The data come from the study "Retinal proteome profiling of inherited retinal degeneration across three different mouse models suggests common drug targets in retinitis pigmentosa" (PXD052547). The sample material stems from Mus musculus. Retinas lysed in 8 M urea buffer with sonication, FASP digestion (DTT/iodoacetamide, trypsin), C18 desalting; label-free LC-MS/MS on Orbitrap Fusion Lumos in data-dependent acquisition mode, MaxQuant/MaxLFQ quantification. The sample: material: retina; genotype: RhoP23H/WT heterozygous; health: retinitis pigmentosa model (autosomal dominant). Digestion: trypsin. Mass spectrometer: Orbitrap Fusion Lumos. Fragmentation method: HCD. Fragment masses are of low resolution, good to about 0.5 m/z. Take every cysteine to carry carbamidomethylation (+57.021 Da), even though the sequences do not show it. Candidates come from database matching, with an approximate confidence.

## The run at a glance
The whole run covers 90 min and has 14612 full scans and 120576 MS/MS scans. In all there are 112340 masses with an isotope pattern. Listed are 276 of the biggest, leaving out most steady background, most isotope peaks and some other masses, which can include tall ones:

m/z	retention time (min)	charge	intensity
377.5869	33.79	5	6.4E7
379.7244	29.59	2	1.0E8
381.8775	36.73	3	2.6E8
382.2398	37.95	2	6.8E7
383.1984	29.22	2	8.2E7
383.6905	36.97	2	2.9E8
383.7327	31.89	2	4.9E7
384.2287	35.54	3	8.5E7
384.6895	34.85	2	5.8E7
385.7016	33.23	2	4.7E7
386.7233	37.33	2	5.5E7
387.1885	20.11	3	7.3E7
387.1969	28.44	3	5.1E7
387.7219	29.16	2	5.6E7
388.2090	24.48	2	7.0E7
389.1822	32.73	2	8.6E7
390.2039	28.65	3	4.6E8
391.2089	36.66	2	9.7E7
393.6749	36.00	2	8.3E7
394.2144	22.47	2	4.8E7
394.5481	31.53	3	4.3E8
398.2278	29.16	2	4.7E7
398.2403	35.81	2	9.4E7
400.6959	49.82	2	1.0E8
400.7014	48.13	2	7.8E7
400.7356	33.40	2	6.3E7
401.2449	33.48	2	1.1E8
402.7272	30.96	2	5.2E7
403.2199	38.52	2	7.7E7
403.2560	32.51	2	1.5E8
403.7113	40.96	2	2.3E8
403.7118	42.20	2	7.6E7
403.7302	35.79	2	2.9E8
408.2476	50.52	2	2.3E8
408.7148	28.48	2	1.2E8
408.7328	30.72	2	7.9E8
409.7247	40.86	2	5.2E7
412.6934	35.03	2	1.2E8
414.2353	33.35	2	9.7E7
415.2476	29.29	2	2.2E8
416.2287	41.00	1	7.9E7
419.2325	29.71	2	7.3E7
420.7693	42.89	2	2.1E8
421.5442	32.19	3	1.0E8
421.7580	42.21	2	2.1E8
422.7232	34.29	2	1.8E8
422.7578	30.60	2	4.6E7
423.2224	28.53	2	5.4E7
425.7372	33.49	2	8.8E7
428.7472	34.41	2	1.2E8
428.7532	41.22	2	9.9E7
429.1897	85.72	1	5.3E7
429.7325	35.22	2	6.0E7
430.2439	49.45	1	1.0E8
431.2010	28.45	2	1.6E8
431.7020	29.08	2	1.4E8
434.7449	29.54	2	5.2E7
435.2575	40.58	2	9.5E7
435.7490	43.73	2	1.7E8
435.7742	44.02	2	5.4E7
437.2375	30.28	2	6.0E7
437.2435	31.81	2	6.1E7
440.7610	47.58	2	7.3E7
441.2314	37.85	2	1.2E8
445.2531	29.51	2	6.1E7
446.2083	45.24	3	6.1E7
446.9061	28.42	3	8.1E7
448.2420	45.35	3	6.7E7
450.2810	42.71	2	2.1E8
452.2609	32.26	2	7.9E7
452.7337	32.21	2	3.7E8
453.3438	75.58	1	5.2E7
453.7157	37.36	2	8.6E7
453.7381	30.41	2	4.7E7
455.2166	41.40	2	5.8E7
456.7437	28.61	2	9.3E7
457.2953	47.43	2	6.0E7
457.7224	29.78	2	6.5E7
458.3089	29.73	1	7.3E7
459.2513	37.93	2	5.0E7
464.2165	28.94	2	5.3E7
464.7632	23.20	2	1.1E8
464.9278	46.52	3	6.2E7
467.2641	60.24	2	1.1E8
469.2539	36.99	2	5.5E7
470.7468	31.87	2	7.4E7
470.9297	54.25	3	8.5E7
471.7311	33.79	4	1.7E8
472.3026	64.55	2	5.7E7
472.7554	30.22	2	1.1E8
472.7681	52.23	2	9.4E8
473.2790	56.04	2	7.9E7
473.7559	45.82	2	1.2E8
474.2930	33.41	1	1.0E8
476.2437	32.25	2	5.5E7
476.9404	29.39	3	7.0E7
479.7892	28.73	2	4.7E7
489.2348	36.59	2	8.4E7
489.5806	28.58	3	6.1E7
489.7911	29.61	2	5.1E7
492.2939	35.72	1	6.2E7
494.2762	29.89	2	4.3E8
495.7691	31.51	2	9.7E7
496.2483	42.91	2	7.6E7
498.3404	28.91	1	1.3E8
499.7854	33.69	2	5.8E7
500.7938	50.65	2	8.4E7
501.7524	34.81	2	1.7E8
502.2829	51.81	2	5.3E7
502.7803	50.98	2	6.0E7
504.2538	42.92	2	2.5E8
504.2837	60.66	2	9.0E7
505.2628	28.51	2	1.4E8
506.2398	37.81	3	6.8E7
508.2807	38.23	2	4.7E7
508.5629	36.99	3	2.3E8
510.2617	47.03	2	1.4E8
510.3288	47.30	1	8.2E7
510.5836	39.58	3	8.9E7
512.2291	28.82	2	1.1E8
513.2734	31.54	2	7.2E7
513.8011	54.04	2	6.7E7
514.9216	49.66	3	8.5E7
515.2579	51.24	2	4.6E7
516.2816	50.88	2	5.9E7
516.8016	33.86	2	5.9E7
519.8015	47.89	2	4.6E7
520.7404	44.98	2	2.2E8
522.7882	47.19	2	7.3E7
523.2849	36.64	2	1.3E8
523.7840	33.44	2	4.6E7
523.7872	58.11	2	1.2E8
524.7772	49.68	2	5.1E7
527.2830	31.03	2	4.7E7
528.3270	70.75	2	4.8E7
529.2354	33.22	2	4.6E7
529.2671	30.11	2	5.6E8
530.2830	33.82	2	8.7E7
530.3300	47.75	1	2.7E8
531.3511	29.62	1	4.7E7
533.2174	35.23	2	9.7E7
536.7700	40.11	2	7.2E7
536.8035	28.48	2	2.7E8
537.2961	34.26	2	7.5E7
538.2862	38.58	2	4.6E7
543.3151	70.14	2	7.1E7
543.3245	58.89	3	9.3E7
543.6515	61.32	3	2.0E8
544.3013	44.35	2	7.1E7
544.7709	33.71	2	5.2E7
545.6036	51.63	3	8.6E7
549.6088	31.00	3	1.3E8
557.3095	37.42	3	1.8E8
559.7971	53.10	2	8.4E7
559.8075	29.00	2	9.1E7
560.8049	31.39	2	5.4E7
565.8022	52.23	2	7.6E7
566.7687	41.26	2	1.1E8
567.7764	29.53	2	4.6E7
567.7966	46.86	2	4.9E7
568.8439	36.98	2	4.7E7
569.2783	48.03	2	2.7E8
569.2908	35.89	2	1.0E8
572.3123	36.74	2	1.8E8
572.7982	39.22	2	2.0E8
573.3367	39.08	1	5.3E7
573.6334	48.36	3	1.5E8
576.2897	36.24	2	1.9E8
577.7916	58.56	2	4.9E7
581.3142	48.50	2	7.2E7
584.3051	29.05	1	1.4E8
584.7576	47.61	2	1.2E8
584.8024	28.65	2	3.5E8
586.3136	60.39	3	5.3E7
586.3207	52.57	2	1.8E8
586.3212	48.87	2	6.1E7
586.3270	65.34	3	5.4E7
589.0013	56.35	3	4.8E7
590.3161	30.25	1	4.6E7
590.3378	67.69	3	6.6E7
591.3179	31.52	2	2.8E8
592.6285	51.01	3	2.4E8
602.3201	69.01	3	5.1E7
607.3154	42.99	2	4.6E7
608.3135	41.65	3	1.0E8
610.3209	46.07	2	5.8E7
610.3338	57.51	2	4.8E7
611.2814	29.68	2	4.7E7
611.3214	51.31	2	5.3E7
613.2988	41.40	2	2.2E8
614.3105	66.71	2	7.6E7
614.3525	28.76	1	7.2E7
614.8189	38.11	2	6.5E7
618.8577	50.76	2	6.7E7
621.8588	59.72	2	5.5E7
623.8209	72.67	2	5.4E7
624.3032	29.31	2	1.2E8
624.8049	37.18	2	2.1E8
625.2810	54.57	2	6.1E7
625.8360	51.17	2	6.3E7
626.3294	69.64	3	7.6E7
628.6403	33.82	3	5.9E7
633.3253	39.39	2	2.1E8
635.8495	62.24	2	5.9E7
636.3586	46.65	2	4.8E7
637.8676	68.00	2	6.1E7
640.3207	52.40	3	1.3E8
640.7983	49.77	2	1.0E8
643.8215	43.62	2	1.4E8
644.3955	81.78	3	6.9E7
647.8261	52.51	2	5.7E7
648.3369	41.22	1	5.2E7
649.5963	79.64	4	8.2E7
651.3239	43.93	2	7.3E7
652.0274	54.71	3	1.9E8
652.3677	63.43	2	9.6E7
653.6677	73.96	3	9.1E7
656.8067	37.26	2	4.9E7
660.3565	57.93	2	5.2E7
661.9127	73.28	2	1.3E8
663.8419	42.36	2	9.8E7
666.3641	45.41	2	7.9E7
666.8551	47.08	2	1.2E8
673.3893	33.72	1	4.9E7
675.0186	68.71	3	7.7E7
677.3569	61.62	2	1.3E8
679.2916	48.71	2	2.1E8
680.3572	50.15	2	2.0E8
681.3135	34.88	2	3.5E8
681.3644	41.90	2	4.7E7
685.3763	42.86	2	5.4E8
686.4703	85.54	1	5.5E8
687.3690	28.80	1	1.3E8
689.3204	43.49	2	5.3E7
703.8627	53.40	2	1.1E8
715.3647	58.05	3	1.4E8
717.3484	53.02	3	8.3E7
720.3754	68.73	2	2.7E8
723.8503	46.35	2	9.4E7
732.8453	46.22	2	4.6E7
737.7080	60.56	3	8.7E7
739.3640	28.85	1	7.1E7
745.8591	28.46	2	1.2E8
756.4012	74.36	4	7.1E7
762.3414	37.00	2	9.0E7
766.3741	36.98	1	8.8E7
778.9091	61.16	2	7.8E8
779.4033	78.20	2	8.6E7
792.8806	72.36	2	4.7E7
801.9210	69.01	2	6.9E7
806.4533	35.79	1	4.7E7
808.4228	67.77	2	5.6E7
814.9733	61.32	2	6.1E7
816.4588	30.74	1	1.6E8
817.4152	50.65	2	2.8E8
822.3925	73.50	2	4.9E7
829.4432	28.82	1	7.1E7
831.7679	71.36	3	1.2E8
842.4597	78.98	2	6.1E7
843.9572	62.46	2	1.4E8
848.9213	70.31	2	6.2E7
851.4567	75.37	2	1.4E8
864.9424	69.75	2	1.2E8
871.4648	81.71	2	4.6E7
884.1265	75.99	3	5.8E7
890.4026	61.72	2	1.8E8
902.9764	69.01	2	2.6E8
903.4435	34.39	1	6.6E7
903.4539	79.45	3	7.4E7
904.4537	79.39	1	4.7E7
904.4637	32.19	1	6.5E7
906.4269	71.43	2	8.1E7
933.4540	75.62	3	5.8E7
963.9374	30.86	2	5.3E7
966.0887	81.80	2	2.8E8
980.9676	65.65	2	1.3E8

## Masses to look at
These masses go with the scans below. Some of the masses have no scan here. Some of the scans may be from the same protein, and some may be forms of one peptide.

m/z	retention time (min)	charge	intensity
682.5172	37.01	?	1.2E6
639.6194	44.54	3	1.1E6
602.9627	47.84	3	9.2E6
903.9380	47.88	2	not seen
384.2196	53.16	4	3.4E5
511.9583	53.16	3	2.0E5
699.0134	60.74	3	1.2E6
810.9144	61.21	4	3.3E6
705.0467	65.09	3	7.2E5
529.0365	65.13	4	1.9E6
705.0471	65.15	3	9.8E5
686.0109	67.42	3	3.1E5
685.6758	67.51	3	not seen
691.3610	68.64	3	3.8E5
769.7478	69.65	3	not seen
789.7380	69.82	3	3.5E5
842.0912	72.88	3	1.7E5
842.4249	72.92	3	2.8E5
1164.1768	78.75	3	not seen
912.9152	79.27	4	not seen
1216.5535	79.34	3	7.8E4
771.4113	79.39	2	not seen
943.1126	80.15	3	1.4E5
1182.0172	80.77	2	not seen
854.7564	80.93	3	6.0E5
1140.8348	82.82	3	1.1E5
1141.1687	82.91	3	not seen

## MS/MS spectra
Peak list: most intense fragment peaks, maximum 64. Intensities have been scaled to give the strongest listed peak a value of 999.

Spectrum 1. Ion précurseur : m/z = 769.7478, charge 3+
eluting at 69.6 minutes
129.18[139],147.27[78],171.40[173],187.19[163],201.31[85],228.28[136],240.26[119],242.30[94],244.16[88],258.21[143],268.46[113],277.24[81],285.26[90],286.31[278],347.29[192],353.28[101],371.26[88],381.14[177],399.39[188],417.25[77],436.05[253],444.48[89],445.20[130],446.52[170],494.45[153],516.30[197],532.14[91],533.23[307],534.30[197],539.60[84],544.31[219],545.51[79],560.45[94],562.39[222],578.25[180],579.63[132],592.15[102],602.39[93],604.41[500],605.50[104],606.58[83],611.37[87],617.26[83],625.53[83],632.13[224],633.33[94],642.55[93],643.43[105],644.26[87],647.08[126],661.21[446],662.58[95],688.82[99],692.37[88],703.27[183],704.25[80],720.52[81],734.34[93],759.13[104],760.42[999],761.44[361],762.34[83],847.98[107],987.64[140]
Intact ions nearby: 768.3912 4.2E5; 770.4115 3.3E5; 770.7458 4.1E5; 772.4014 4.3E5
Marked peaks: none made
Putative peptide: no peptide assigned

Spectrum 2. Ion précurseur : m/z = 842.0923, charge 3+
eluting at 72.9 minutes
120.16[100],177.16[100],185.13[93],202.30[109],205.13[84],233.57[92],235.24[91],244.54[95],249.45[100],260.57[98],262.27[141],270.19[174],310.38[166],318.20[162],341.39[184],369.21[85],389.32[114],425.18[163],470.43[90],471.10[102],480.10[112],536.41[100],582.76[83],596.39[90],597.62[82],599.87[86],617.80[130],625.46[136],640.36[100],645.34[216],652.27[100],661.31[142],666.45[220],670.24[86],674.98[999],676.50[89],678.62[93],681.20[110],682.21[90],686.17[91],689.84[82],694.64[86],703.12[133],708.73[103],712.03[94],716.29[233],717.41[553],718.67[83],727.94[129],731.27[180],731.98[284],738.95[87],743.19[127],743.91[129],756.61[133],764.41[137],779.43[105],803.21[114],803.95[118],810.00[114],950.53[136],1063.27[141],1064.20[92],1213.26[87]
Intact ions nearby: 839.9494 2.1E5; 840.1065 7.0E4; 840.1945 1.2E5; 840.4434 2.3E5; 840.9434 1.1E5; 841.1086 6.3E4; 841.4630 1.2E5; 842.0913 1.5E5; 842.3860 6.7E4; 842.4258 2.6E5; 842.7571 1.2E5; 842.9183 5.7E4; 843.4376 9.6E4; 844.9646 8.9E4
Marked peaks:
425.18 y3
645.34 y5
716.29 y6
950.53 y8
703.12 y12++
803.95 y14++
1213.26 y21++
270.19 b3
369.21 b4
617.80 b11++
674.98 b12++
120.16 imm. F
Putative peptide: VGLVEWHPTTNNILFSAGYDYK 99%
From: Coronin-2B (Coro2b, Q8BH44)

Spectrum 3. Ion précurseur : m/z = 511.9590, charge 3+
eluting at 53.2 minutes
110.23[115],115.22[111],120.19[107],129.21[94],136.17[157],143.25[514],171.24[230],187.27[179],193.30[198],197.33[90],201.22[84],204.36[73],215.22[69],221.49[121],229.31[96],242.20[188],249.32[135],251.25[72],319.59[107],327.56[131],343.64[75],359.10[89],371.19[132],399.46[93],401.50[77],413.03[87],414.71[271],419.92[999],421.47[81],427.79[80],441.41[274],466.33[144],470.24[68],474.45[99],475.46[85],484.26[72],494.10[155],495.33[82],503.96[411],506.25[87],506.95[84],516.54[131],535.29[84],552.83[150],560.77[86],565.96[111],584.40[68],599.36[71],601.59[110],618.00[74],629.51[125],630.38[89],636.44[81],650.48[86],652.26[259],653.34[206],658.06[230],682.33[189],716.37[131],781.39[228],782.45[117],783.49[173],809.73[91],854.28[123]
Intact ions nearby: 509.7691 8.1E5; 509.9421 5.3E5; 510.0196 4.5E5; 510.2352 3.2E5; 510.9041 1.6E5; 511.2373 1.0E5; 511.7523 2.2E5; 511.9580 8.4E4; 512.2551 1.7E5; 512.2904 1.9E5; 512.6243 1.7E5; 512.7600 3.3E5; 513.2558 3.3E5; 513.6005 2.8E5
Marked peaks:
401.50 y3
516.54 y4
327.56 y5++
371.19 y6++
503.96 y9++
629.51 y11++
584.40 b5
441.41 b8++
249.32 a2
506.25 parent-H2O+++
110.23 imm. H
136.17 imm. Y
Putative peptide: LYHLGIPSHDLLR 99%
From: Sterile alpha motif domain-containing protein 11 (Samd11, Q1RNF8)

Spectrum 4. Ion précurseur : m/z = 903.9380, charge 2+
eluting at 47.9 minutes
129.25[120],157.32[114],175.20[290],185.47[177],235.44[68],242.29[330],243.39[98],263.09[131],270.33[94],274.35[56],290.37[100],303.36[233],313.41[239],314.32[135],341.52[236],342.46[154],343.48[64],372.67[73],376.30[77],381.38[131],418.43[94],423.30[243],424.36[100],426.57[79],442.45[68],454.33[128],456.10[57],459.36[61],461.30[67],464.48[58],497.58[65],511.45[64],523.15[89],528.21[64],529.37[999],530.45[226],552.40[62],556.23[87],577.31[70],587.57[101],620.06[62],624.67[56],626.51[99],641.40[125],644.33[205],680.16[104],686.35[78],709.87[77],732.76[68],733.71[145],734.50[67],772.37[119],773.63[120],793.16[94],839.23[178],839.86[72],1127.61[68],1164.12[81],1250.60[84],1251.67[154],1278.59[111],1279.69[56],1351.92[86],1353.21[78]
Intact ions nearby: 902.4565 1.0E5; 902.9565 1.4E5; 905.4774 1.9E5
Marked peaks:
175.20 y1
303.36 y2
529.37 y4
644.33 y5
772.37 y6
1127.61 y9
263.09 b2
423.30 b3
552.40 b4
680.16 b5
793.16 b6
1278.59 b10
511.45 y4-H2O
1250.60 a10
530.45 y4 M+1
1279.69 b10 M+1
Putative peptide: DFCEQLLEKDPEKR 99%
From: Rhodopsin kinase GRK1 (Grk1, Q9WVL4)

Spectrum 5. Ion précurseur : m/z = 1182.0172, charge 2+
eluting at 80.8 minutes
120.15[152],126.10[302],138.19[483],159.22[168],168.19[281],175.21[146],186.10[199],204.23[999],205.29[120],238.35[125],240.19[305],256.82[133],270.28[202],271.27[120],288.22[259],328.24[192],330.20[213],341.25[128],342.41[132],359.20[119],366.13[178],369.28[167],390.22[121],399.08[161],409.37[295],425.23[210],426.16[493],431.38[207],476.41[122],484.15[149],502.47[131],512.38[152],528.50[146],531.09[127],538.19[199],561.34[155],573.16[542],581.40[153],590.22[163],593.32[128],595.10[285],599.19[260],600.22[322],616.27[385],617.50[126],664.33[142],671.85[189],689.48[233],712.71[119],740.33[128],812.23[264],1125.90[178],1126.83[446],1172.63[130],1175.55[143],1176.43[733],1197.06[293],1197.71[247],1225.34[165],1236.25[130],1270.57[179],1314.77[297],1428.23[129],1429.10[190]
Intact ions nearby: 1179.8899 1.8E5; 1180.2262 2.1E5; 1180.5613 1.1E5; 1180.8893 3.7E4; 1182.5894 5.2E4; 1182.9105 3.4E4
Marked peaks:
175.21 y1
409.37 y3
538.19 y4
595.10 y5
812.23 y7
1126.83 y11
1225.34 y12
288.22 b2
502.47 b4
270.28 b2-H2O
369.28 b3-H2O
484.15 b4-H2O
599.19 b5-H2O
359.20 a3
1172.63 parent-H2O++
120.15 imm. F
Putative peptide: WTVDDVCNFVGGLSGCGEYAR at M+1 95%
From: Sterile alpha motif domain-containing protein 11 (Samd11, Q1RNF8)

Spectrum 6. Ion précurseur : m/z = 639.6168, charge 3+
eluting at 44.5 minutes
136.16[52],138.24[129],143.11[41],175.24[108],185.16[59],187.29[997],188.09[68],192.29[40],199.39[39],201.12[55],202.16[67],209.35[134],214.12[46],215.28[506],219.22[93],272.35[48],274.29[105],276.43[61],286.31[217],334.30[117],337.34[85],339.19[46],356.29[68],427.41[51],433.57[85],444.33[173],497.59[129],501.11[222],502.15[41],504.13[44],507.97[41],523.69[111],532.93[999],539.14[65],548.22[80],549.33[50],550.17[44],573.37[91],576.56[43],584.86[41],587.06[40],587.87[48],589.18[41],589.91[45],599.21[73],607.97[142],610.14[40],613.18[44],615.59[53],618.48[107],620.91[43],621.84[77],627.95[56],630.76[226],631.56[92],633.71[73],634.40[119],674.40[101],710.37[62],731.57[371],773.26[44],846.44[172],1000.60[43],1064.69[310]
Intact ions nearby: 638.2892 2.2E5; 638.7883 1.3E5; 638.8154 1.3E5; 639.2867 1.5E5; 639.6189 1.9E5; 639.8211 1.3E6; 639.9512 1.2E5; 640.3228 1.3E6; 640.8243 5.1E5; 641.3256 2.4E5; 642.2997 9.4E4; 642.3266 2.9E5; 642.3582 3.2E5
Marked peaks:
175.24 y1
427.41 y3
444.33 y6++
209.35 b2
337.34 b3
272.35 y2-H2O
136.16 imm. Y
Putative peptide: AHQLVMEGYNWCHDR at M+1 30%
From: Serine/threonine-protein phosphatase 2A catalytic subunit beta isoform (Ppp2cb, P62715) (or a close relative), if the peptide is right

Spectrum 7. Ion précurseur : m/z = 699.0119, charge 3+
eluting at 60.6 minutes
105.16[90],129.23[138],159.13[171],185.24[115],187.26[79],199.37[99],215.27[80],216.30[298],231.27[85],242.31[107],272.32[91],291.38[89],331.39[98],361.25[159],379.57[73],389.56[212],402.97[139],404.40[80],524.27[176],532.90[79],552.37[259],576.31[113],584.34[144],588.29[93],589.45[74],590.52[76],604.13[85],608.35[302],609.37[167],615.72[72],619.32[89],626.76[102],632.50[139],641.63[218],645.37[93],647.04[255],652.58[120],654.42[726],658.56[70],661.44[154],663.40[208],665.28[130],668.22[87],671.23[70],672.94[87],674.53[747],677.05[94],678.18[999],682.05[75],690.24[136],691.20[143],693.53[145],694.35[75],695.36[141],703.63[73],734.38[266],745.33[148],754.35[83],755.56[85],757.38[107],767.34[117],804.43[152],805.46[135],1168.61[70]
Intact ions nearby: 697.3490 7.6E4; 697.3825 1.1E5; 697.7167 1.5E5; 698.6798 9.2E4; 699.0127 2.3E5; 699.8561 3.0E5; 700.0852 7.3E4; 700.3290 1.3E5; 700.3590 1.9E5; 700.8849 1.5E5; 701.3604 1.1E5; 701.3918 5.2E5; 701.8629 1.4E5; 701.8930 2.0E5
Marked peaks:
608.35 y5
804.43 y7
402.97 y7++
754.35 y13++
590.52 y5-H2O
588.29 b6 or y10++
Putative peptide: SQDSGIAEMEELPVPHNIK at M+1 25%; alternatively SQDSGIAEMEELPVPHN[Deamidated]IK 20%
From: Phytanoyl-CoA hydroxylase-interacting protein-like (Phyhipl, Q8BGT8), if the peptide is right

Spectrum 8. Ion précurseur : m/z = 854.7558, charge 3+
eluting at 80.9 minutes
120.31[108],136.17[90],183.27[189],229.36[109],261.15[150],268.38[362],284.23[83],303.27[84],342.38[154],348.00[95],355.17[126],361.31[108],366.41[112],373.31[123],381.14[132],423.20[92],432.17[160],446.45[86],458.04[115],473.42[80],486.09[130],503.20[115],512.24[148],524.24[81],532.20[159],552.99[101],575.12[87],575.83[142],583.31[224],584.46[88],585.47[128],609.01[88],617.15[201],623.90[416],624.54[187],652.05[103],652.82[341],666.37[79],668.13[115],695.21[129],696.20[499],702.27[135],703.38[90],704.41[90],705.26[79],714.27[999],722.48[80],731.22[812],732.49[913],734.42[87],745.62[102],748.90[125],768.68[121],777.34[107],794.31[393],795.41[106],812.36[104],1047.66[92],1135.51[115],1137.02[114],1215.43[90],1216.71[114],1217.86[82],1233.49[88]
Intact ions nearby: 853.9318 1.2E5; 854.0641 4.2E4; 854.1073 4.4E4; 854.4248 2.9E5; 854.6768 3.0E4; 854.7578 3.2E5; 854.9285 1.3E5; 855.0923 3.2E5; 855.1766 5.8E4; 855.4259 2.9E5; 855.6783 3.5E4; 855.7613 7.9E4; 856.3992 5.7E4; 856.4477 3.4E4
Marked peaks:
731.22 y7
366.41 y7++
1216.71 y12
609.01 y12++
714.27 y14++
423.20 b3
666.37 b5
794.31 b6
1135.51 b9
702.27 b12++
777.34 b6-NH3
1215.43 b10-NH3
524.24 a4 or y10++
136.17 imm. Y
795.41 b6 M+1
1217.86 y12 M+1
Putative peptide: VYCENQPMLPIGLSDIPGEAMVK at M+1 35%
From: Casein kinase II subunit beta (Csnk2b, P67871), if the peptide is right

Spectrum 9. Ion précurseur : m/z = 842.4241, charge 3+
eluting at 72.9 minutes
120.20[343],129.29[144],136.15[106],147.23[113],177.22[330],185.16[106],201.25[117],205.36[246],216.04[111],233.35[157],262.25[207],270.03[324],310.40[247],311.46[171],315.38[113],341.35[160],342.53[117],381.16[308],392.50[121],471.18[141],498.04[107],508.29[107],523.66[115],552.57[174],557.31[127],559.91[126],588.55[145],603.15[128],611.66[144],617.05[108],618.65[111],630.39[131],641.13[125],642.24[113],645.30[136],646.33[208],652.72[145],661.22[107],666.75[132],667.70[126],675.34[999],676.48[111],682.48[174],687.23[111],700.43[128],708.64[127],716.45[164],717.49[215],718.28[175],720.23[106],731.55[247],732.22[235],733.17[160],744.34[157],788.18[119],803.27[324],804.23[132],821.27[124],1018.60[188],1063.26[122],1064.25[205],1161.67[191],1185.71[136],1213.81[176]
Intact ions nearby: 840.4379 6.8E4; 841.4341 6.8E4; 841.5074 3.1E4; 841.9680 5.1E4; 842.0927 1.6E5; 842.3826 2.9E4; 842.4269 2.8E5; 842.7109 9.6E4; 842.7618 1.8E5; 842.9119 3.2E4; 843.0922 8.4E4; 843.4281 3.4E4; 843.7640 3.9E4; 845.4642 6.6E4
Marked peaks:
147.23 y1
645.30 y5
716.45 y6
803.27 y7
270.03 b3
821.27 b7
731.55 b13++
788.18 b14++
120.20 imm. F
136.15 imm. Y
Putative peptide: VGLVEWHPTTNNILFSAGYDYK at M+1 40%; alternatively VGLVEWHPTTN[Deamidated]NILFSAGYDYK 25%; alternatively VGLVEWHPTTNN[Deamidated]ILFSAGYDYK 20%
From: Coronin-2B (Coro2b, Q8BH44)

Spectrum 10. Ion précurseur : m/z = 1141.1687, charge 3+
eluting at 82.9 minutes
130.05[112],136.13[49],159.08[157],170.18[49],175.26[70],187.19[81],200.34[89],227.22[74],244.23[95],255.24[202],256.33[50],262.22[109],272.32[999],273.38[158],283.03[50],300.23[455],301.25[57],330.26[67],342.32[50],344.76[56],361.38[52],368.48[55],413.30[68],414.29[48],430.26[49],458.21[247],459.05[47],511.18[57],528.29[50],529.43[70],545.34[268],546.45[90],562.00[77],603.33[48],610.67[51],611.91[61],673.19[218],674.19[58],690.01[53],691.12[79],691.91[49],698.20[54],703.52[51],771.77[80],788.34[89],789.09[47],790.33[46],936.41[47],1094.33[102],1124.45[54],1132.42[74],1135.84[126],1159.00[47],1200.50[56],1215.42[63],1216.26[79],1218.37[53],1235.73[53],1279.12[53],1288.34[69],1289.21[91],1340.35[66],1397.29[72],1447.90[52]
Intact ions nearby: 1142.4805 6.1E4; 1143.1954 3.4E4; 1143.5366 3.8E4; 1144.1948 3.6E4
Marked peaks:
175.26 y1
262.22 y2
361.38 y3
458.21 y4
545.34 y5
673.19 y6
788.34 y7
1094.33 y18++
1215.42 y20++
1289.21 y21++
1397.29 y23++
1447.90 y24++
300.23 b2
413.30 b3
1235.73 b10
244.23 y2-H2O
1200.50 y11-H2O
272.32 a2
136.13 imm. Y
159.08 imm. W
459.05 y4 M+1
546.45 y5 M+1
674.19 y6 M+1
Putative peptide: WILDTDTFNEWMN[Deamidated]EEDYEVSDDKSPVSR 50%; alternatively WILDTDTFNEWMNEEDYEVSDDKSPVSR at M+1 25%; alternatively WILDTDTFN[Deamidated]EWMNEEDYEVSDDKSPVSR 15%
From: SWI/SNF complex subunit SMARCC2 (Smarcc2, Q6PDG5)

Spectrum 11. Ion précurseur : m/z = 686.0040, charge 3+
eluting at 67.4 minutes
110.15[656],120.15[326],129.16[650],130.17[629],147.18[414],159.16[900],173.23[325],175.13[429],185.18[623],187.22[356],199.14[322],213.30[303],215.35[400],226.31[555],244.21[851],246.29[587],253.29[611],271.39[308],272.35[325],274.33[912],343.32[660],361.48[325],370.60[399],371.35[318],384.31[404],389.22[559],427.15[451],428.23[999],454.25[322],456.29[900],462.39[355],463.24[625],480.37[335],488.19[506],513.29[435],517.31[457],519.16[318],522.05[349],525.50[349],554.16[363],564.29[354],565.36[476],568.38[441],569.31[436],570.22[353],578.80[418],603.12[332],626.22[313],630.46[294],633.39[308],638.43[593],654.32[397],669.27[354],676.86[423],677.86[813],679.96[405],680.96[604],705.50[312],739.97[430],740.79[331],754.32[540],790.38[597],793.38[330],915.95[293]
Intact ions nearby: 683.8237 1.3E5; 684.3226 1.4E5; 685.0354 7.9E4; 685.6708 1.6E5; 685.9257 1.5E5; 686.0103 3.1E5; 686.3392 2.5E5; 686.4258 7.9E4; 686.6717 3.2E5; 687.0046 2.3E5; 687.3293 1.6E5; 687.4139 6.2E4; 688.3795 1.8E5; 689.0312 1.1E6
Marked peaks:
175.13 y1
274.33 y2
389.22 y3
517.31 y4
630.46 y5
790.38 y6
213.30 b3++
626.22 b5
633.39 b11++
679.96 parent-H2O+++
110.15 imm. H
159.16 imm. W
Putative peptide: HTWSNNLAVLECLQDVR at M+1 65%; alternatively HTWSNN[Deamidated]LAVLECLQDVR 10%
From: Golgi apparatus protein 1 (Glg1, Q61543), if the peptide is right

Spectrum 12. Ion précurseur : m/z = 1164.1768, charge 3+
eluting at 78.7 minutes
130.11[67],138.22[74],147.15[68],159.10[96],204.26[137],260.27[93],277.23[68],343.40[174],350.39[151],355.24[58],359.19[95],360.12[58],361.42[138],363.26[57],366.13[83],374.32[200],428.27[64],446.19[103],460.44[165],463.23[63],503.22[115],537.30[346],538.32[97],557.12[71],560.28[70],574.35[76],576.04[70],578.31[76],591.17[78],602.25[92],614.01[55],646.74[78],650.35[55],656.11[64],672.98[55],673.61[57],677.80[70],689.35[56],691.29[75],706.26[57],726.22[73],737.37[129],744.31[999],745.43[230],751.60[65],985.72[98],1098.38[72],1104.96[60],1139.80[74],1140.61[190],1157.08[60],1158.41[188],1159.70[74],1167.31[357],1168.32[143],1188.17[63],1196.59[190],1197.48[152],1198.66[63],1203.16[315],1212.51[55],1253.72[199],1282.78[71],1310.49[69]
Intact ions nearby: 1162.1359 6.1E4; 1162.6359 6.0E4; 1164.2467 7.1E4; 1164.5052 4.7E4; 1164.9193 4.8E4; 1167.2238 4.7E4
Marked peaks:
260.27 y2
374.32 y3
537.30 y4
650.35 y5
737.37 y6
1167.31 y21++
361.42 b3
460.44 b4
591.17 b5
130.11 y1-NH3
1140.61 y9-H2O
159.10 imm. W
538.32 y4 M+1
Putative peptide: SSWVMTCAYAPSGNFVACGGLDNM[Oxidation]CSIYNLK at M+1 90%
From: Guanine nucleotide-binding protein G(I)/G(S)/G(T) subunit beta-3 (Gnb3, Q61011)

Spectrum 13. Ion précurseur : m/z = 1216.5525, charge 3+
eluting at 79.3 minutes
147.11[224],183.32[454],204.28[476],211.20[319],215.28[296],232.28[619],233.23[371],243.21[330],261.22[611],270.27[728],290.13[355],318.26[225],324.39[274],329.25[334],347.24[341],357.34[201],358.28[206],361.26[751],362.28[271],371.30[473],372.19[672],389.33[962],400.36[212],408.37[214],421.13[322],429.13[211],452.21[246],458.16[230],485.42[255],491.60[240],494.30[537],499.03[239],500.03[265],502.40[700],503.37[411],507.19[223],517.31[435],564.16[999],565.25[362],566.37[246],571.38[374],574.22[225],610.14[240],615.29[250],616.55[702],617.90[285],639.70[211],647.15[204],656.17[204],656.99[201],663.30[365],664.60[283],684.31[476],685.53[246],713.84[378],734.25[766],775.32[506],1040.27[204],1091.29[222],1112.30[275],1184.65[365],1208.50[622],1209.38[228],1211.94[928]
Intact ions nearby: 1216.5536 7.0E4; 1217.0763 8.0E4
Marked peaks:
147.11 y1
261.22 y2
389.33 y3
502.40 y4
1208.50 y21++
232.28 b2
361.26 b3
458.16 b4
571.38 b5
684.31 b6
243.21 y2-H2O
371.30 y3-H2O
485.42 y4-NH3
1112.30 b19-H2O++
204.28 a2
Putative peptide: ACEPIIQNFCHDVADNQIDSGDLMECLIQNK 90%
From: Golgi apparatus protein 1 (Glg1, Q61543)

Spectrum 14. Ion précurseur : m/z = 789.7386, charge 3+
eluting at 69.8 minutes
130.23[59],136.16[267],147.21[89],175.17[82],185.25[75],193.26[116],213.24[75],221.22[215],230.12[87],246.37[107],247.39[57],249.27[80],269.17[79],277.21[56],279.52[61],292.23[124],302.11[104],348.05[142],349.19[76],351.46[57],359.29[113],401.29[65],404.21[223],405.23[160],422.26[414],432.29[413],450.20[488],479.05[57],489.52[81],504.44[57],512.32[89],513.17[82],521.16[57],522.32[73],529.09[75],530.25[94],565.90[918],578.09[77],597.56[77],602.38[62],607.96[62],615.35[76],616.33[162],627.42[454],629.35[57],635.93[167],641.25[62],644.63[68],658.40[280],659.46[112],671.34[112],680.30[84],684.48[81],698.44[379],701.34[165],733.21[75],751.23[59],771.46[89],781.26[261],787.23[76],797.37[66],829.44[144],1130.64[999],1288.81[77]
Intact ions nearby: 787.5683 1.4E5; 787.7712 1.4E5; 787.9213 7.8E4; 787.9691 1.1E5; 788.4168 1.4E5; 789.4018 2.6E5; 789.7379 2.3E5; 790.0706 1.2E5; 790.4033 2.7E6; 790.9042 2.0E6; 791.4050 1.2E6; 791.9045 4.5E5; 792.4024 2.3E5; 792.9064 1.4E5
Marked peaks:
175.17 y1
401.29 y3
627.42 y5
698.44 y6
829.44 y7
1130.64 y10
565.90 y10++
616.33 y11++
1288.81 y12
680.30 y13++
684.48 y19+++
422.26 b8++
512.32 y4-H2O
635.93 y12-H2O++
671.34 y13-H2O++
641.25 b6-NH3
530.25 y4 or b10-H2O++
136.16 imm. Y
Putative peptide: EGQNKTKGYAGTPGFMAPELLR at M+2 80%; alternatively EGQN[Deamidated]KTKGYAGTPGFMAPELLR at M+1 15%
From: Rhodopsin kinase GRK1 (Grk1, Q9WVL4)

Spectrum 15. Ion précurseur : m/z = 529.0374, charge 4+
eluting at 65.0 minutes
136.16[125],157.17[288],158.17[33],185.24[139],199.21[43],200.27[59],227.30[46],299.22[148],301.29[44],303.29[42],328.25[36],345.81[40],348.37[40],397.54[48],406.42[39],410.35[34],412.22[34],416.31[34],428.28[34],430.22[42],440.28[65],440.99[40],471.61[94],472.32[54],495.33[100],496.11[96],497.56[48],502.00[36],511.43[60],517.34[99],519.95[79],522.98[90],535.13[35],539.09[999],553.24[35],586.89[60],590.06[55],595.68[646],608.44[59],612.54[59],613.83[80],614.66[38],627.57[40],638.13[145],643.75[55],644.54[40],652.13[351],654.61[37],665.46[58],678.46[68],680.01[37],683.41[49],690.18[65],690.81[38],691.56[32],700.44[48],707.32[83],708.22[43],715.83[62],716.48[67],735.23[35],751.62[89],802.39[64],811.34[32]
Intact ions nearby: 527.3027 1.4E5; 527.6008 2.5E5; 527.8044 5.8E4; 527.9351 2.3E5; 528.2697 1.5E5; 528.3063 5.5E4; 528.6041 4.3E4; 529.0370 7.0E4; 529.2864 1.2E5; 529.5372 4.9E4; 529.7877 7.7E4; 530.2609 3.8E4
Marked peaks:
303.29 y2
440.28 y3
553.24 y4
495.33 y8++
539.09 y9++
595.68 y10++
652.13 y11++
751.62 y13++
185.24 b2
348.37 b3
511.43 b4
683.41 b6
811.34 b7
157.17 a2 or y1-H2O
136.16 imm. Y
Putative peptide: AIYYTAQIISGLEHLHQR 99%
From: Rhodopsin kinase GRK1 (Grk1, Q9WVL4)

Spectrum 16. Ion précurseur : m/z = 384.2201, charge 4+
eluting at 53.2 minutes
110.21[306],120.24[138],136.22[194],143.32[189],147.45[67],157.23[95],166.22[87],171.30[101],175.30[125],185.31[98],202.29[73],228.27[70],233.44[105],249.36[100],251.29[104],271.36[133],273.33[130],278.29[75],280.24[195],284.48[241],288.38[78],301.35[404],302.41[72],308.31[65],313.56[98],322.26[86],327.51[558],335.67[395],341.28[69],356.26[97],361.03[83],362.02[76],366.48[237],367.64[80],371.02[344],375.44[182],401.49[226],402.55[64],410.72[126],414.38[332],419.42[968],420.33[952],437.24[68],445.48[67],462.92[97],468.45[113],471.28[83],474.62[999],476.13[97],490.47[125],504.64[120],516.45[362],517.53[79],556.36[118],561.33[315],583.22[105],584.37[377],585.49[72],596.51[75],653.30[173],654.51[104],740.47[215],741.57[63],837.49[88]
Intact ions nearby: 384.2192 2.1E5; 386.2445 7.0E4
The same neutral mass as scan 3, at another charge and at about the same time. Shared peaks include that scan's b5, y3, y4, y5++ and y6++.
Marked peaks:
175.30 y1
288.38 y2
401.49 y3
516.45 y4
653.30 y5
327.51 y5++
740.47 y6
371.02 y6++
837.49 y7
419.42 y7++
280.24 y7+++
476.13 y8++
504.64 y9++
474.62 y12+++
414.38 b3
584.37 b5
157.23 y1-H2O
271.36 y2-NH3
249.36 a2
110.21 imm. H
136.22 imm. Y
402.55 y3 M+1
517.53 y4 M+1
585.49 b5 M+1
741.57 y6 M+1
Putative peptide: LYHLGIPSHDLLR 99%
From: Sterile alpha motif domain-containing protein 11 (Samd11, Q1RNF8)

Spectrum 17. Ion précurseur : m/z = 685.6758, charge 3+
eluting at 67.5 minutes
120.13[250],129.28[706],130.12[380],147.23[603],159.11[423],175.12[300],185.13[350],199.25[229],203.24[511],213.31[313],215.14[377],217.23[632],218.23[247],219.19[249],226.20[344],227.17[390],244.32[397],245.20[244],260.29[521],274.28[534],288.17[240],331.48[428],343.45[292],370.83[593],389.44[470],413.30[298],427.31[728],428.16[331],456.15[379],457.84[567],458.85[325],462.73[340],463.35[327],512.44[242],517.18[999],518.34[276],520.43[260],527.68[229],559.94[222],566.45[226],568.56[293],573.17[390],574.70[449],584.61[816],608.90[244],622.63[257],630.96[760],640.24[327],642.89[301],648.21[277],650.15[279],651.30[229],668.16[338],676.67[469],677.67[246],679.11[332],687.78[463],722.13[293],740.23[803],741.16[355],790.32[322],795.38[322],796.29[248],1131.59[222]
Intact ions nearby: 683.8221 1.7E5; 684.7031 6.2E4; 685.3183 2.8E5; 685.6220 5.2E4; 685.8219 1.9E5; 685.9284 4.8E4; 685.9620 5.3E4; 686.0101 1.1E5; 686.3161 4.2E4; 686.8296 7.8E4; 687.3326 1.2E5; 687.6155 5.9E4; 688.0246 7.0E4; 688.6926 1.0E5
Marked peaks:
175.12 y1
274.28 y2
389.44 y3
517.18 y4
790.32 y6
1131.59 y9
566.45 y9++
120.13 b2++
213.31 b3++
740.23 b6
370.83 b6++
427.31 b7++
462.73 b8++
512.44 b9++
568.56 b10++
559.94 b10-H2O++
159.11 imm. W
518.34 y4 M+1
741.16 b6 M+1
Putative peptide: HTWSNNLAVLECLQDVR 99%
From: Golgi apparatus protein 1 (Glg1, Q61543)

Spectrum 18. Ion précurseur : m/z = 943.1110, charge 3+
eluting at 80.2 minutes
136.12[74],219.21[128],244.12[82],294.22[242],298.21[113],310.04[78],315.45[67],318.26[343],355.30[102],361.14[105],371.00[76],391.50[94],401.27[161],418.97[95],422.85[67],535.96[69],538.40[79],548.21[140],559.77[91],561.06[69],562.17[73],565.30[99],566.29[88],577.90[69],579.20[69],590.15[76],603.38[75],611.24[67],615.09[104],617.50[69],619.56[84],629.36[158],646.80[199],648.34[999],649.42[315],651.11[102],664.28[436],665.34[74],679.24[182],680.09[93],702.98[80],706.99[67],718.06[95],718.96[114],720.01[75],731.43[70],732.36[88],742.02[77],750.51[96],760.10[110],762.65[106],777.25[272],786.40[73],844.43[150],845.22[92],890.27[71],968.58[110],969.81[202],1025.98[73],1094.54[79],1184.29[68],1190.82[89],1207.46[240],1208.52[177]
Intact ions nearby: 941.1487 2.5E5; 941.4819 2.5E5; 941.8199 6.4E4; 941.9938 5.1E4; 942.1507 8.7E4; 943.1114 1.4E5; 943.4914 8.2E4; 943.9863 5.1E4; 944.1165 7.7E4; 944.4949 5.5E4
Marked peaks:
294.22 y2
648.34 y5
844.43 y7
422.85 y7++
969.81 y17++
1025.98 y18++
565.30 b5
664.28 b6
548.21 b5-NH3
777.25 b7 or y13++
649.42 y5 M+1
665.34 b6 M+1
Putative peptide: SSEM[Oxidation]NVLIPTEGGDFNEFPVPEQFK 90%
From: Adenylyl cyclase-associated protein 1 (Cap1, P40124)

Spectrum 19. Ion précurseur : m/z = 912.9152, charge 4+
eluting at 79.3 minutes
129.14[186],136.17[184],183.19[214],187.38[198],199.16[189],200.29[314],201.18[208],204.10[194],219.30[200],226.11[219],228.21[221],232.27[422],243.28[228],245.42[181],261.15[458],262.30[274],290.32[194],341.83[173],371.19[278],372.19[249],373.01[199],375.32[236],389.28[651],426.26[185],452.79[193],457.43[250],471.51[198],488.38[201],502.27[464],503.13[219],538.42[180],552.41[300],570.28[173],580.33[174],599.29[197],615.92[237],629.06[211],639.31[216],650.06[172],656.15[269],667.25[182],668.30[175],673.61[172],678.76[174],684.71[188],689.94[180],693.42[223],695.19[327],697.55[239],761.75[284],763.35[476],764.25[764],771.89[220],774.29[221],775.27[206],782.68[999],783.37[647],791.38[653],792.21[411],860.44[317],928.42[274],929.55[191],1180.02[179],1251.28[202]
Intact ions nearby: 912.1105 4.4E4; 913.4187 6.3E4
Marked peaks:
261.15 y2
389.28 y3
502.27 y4
452.79 y7++
232.27 b2
129.14 y1-H2O
371.19 y3-H2O
204.10 a2
Putative peptide: ACEPIIQNFCHDVADNQIDSGDLMECLIQNK at M+1 70%; alternatively ACEPIIQNFCHDVADN[Deamidated]QIDSGDLMECLIQNK 5%; alternatively ACEPIIQN[Deamidated]FCHDVADNQIDSGDLMECLIQNK 5%
From: Golgi apparatus protein 1 (Glg1, Q61543), if the peptide is right

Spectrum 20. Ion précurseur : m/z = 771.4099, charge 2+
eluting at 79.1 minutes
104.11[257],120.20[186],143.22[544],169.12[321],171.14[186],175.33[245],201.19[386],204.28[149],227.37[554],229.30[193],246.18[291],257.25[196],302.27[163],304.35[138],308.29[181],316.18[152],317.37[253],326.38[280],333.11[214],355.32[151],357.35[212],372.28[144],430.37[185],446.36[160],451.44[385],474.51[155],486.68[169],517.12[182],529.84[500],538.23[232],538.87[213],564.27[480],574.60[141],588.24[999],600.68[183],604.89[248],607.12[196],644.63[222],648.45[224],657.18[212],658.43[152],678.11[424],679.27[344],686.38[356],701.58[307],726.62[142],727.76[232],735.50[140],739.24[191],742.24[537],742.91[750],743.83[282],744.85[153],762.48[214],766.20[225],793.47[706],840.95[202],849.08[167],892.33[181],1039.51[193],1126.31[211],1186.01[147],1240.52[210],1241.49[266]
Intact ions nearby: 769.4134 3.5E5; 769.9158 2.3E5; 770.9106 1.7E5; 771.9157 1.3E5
Marked peaks:
204.28 y2
317.37 y3
446.36 y4
588.24 y6
701.58 y7
1186.01 y11
229.30 b2
357.35 b3
201.19 a2
762.48 parent-H2O++
Putative peptide: DLQQDLQLAAELGK 99%
From: Cerebellar degeneration-related protein 2 (Cdr2, P97817)

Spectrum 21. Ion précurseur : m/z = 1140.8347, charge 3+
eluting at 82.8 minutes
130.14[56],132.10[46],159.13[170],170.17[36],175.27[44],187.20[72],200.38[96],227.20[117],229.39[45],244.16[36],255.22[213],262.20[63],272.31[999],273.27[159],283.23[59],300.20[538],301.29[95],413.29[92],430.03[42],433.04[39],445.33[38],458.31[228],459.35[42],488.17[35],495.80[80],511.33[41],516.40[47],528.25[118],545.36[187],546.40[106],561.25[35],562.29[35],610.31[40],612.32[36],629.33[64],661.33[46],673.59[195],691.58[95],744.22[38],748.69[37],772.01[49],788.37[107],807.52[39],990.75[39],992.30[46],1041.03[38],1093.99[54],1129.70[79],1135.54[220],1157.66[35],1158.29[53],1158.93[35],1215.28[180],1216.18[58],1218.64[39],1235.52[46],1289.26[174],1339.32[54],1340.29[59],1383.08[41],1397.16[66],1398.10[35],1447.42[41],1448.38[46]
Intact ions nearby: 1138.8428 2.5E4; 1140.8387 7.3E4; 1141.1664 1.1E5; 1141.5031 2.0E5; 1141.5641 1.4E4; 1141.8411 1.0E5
Marked peaks:
175.27 y1
262.20 y2
458.31 y4
545.36 y5
673.59 y6
788.37 y7
495.80 y9++
1218.64 y11
691.58 y12++
1215.28 y20++
1339.32 y22++
1447.42 y24++
300.20 b2
413.29 b3
528.25 b4
629.33 b5
1235.52 b10
244.16 y2-H2O
272.31 a2
159.13 imm. W
459.35 y4 M+1
Putative peptide: WILDTDTFNEWMNEEDYEVSDDKSPVSR 99%
From: SWI/SNF complex subunit SMARCC2 (Smarcc2, Q6PDG5)

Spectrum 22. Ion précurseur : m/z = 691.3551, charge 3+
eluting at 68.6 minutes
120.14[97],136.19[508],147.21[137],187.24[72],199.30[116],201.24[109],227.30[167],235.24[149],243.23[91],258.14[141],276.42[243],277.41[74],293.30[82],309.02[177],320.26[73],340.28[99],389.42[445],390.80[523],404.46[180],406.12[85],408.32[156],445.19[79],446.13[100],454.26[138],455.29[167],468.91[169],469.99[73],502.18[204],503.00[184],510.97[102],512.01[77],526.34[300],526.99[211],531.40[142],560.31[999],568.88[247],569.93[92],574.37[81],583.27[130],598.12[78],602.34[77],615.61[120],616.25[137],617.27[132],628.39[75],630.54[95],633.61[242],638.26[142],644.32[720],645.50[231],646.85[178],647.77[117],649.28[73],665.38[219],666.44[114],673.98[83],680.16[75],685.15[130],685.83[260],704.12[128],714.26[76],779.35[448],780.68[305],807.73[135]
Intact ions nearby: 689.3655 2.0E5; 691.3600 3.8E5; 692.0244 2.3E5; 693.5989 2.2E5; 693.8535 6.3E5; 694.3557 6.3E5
Marked peaks:
147.21 y1
389.42 y3
502.18 y4
665.38 y5
779.35 y6
510.97 y8++
714.26 y11++
320.26 b2
531.40 b5
644.32 b6
404.46 b7++
468.91 b8++
526.34 b9++
646.85 b11++
704.12 b12++
258.14 y2-H2O
685.15 parent-H2O+++
136.19 imm. Y
645.50 b6 M+1
666.44 y5 M+1
Putative peptide: YRGPGIYEDLQNYILEK at M+1 90%
From: Thioredoxin-related transmembrane protein 4 (Tmx4, Q8C0L0)

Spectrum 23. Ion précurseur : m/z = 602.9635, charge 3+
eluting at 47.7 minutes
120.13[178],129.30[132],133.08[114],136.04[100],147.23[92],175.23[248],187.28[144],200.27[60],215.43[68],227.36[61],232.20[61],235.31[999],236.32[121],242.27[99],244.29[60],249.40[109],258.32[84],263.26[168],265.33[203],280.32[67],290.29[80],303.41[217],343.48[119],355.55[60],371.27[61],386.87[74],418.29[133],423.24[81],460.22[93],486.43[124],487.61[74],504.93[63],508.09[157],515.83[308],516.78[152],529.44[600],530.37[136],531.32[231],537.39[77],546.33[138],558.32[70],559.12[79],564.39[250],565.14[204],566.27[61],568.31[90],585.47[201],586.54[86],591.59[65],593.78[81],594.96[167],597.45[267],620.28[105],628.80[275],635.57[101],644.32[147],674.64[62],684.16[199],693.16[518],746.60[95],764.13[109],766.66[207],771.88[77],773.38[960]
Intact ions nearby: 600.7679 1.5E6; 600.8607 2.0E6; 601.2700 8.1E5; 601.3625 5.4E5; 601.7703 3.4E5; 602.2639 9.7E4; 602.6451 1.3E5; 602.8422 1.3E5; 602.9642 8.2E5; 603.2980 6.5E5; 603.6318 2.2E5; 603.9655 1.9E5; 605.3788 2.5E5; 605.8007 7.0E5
Same neutral mass as scan 4, in a different charge state and at about the same time. The peaks in common include that scan's b2, b3, y1, y2, y4 and y5.
Marked peaks:
175.23 y1
303.41 y2
529.44 y4
265.33 y4++
644.32 y5
386.87 y6++
508.09 y8++
564.39 y9++
628.80 y10++
693.16 y11++
773.38 y12++
515.83 y12+++
263.26 b2
423.24 b3
235.31 a2
120.13 imm. F
530.37 y4 M+1
Putative peptide: DFCEQLLEKDPEKR 99%
From: Rhodopsin kinase GRK1 (Grk1, Q9WVL4)

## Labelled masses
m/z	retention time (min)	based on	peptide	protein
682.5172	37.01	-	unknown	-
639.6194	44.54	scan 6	AHQLVMEGYNWCHDR at M+1 (only a guess)	Ppp2cb (or a close relative), if the peptide is right
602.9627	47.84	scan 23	DFCEQLLEKDPEKR	Grk1
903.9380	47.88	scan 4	DFCEQLLEKDPEKR	Grk1
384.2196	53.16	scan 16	LYHLGIPSHDLLR	Samd11
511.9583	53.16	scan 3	LYHLGIPSHDLLR	Samd11
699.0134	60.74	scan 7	SQDSGIAEMEELPVPHNIK at M+1 (only a guess)	Phyhipl, if the peptide is right
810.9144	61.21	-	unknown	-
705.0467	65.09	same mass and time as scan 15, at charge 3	AIYYTAQIISGLEHLHQR	Grk1
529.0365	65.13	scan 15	AIYYTAQIISGLEHLHQR	Grk1
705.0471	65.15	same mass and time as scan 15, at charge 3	AIYYTAQIISGLEHLHQR	Grk1
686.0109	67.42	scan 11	HTWSNNLAVLECLQDVR at M+1 (uncertain)	Glg1, if the peptide is right
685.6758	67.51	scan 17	HTWSNNLAVLECLQDVR	Glg1
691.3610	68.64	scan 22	YRGPGIYEDLQNYILEK at M+1	Tmx4
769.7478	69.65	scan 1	unknown	-
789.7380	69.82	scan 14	EGQNKTKGYAGTPGFMAPELLR at M+2 (uncertain)	Grk1
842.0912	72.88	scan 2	VGLVEWHPTTNNILFSAGYDYK	Coro2b
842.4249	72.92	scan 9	VGLVEWHPTTNNILFSAGYDYK at M+1 (modification uncertain)	Coro2b
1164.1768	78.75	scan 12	SSWVMTCAYAPSGNFVACGGLDNM[Oxidation]CSIYNLK at M+1	Gnb3
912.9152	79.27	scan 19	ACEPIIQNFCHDVADNQIDSGDLMECLIQNK at M+1 (uncertain)	Glg1, if the peptide is right
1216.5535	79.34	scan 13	ACEPIIQNFCHDVADNQIDSGDLMECLIQNK	Glg1
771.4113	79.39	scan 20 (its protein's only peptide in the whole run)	DLQQDLQLAAELGK	Cdr2 (rests on one peptide)
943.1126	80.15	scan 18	SSEM[Oxidation]NVLIPTEGGDFNEFPVPEQFK	Cap1
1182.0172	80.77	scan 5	WTVDDVCNFVGGLSGCGEYAR at M+1	Samd11
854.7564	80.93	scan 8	VYCENQPMLPIGLSDIPGEAMVK at M+1 (only a guess)	Csnk2b, if the peptide is right
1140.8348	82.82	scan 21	WILDTDTFNEWMNEEDYEVSDDKSPVSR	Smarcc2
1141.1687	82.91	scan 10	WILDTDTFNEWMN[Deamidated]EEDYEVSDDKSPVSR (modification uncertain)	Smarcc2

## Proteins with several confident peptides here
- Scans 3, 5 and 16: 2 peptides of Sterile alpha motif domain-containing protein 11 (Samd11, Q1RNF8). These scans cover residues 88-100 and 404-424 of its 542 residues.
- Scans 4, 14, 15 and 23: 3 peptides of Rhodopsin kinase GRK1 (Grk1, Q9WVL4). These scans cover residues 294-311, 344-365 and 425-438 of its 564 residues.
- Scans 13 and 17: 2 peptides of Golgi apparatus protein 1 (Glg1, Q61543). These scans cover residues 125-141 and 691-721 of its 1175 residues. Scans 11 and 19 may belong here too.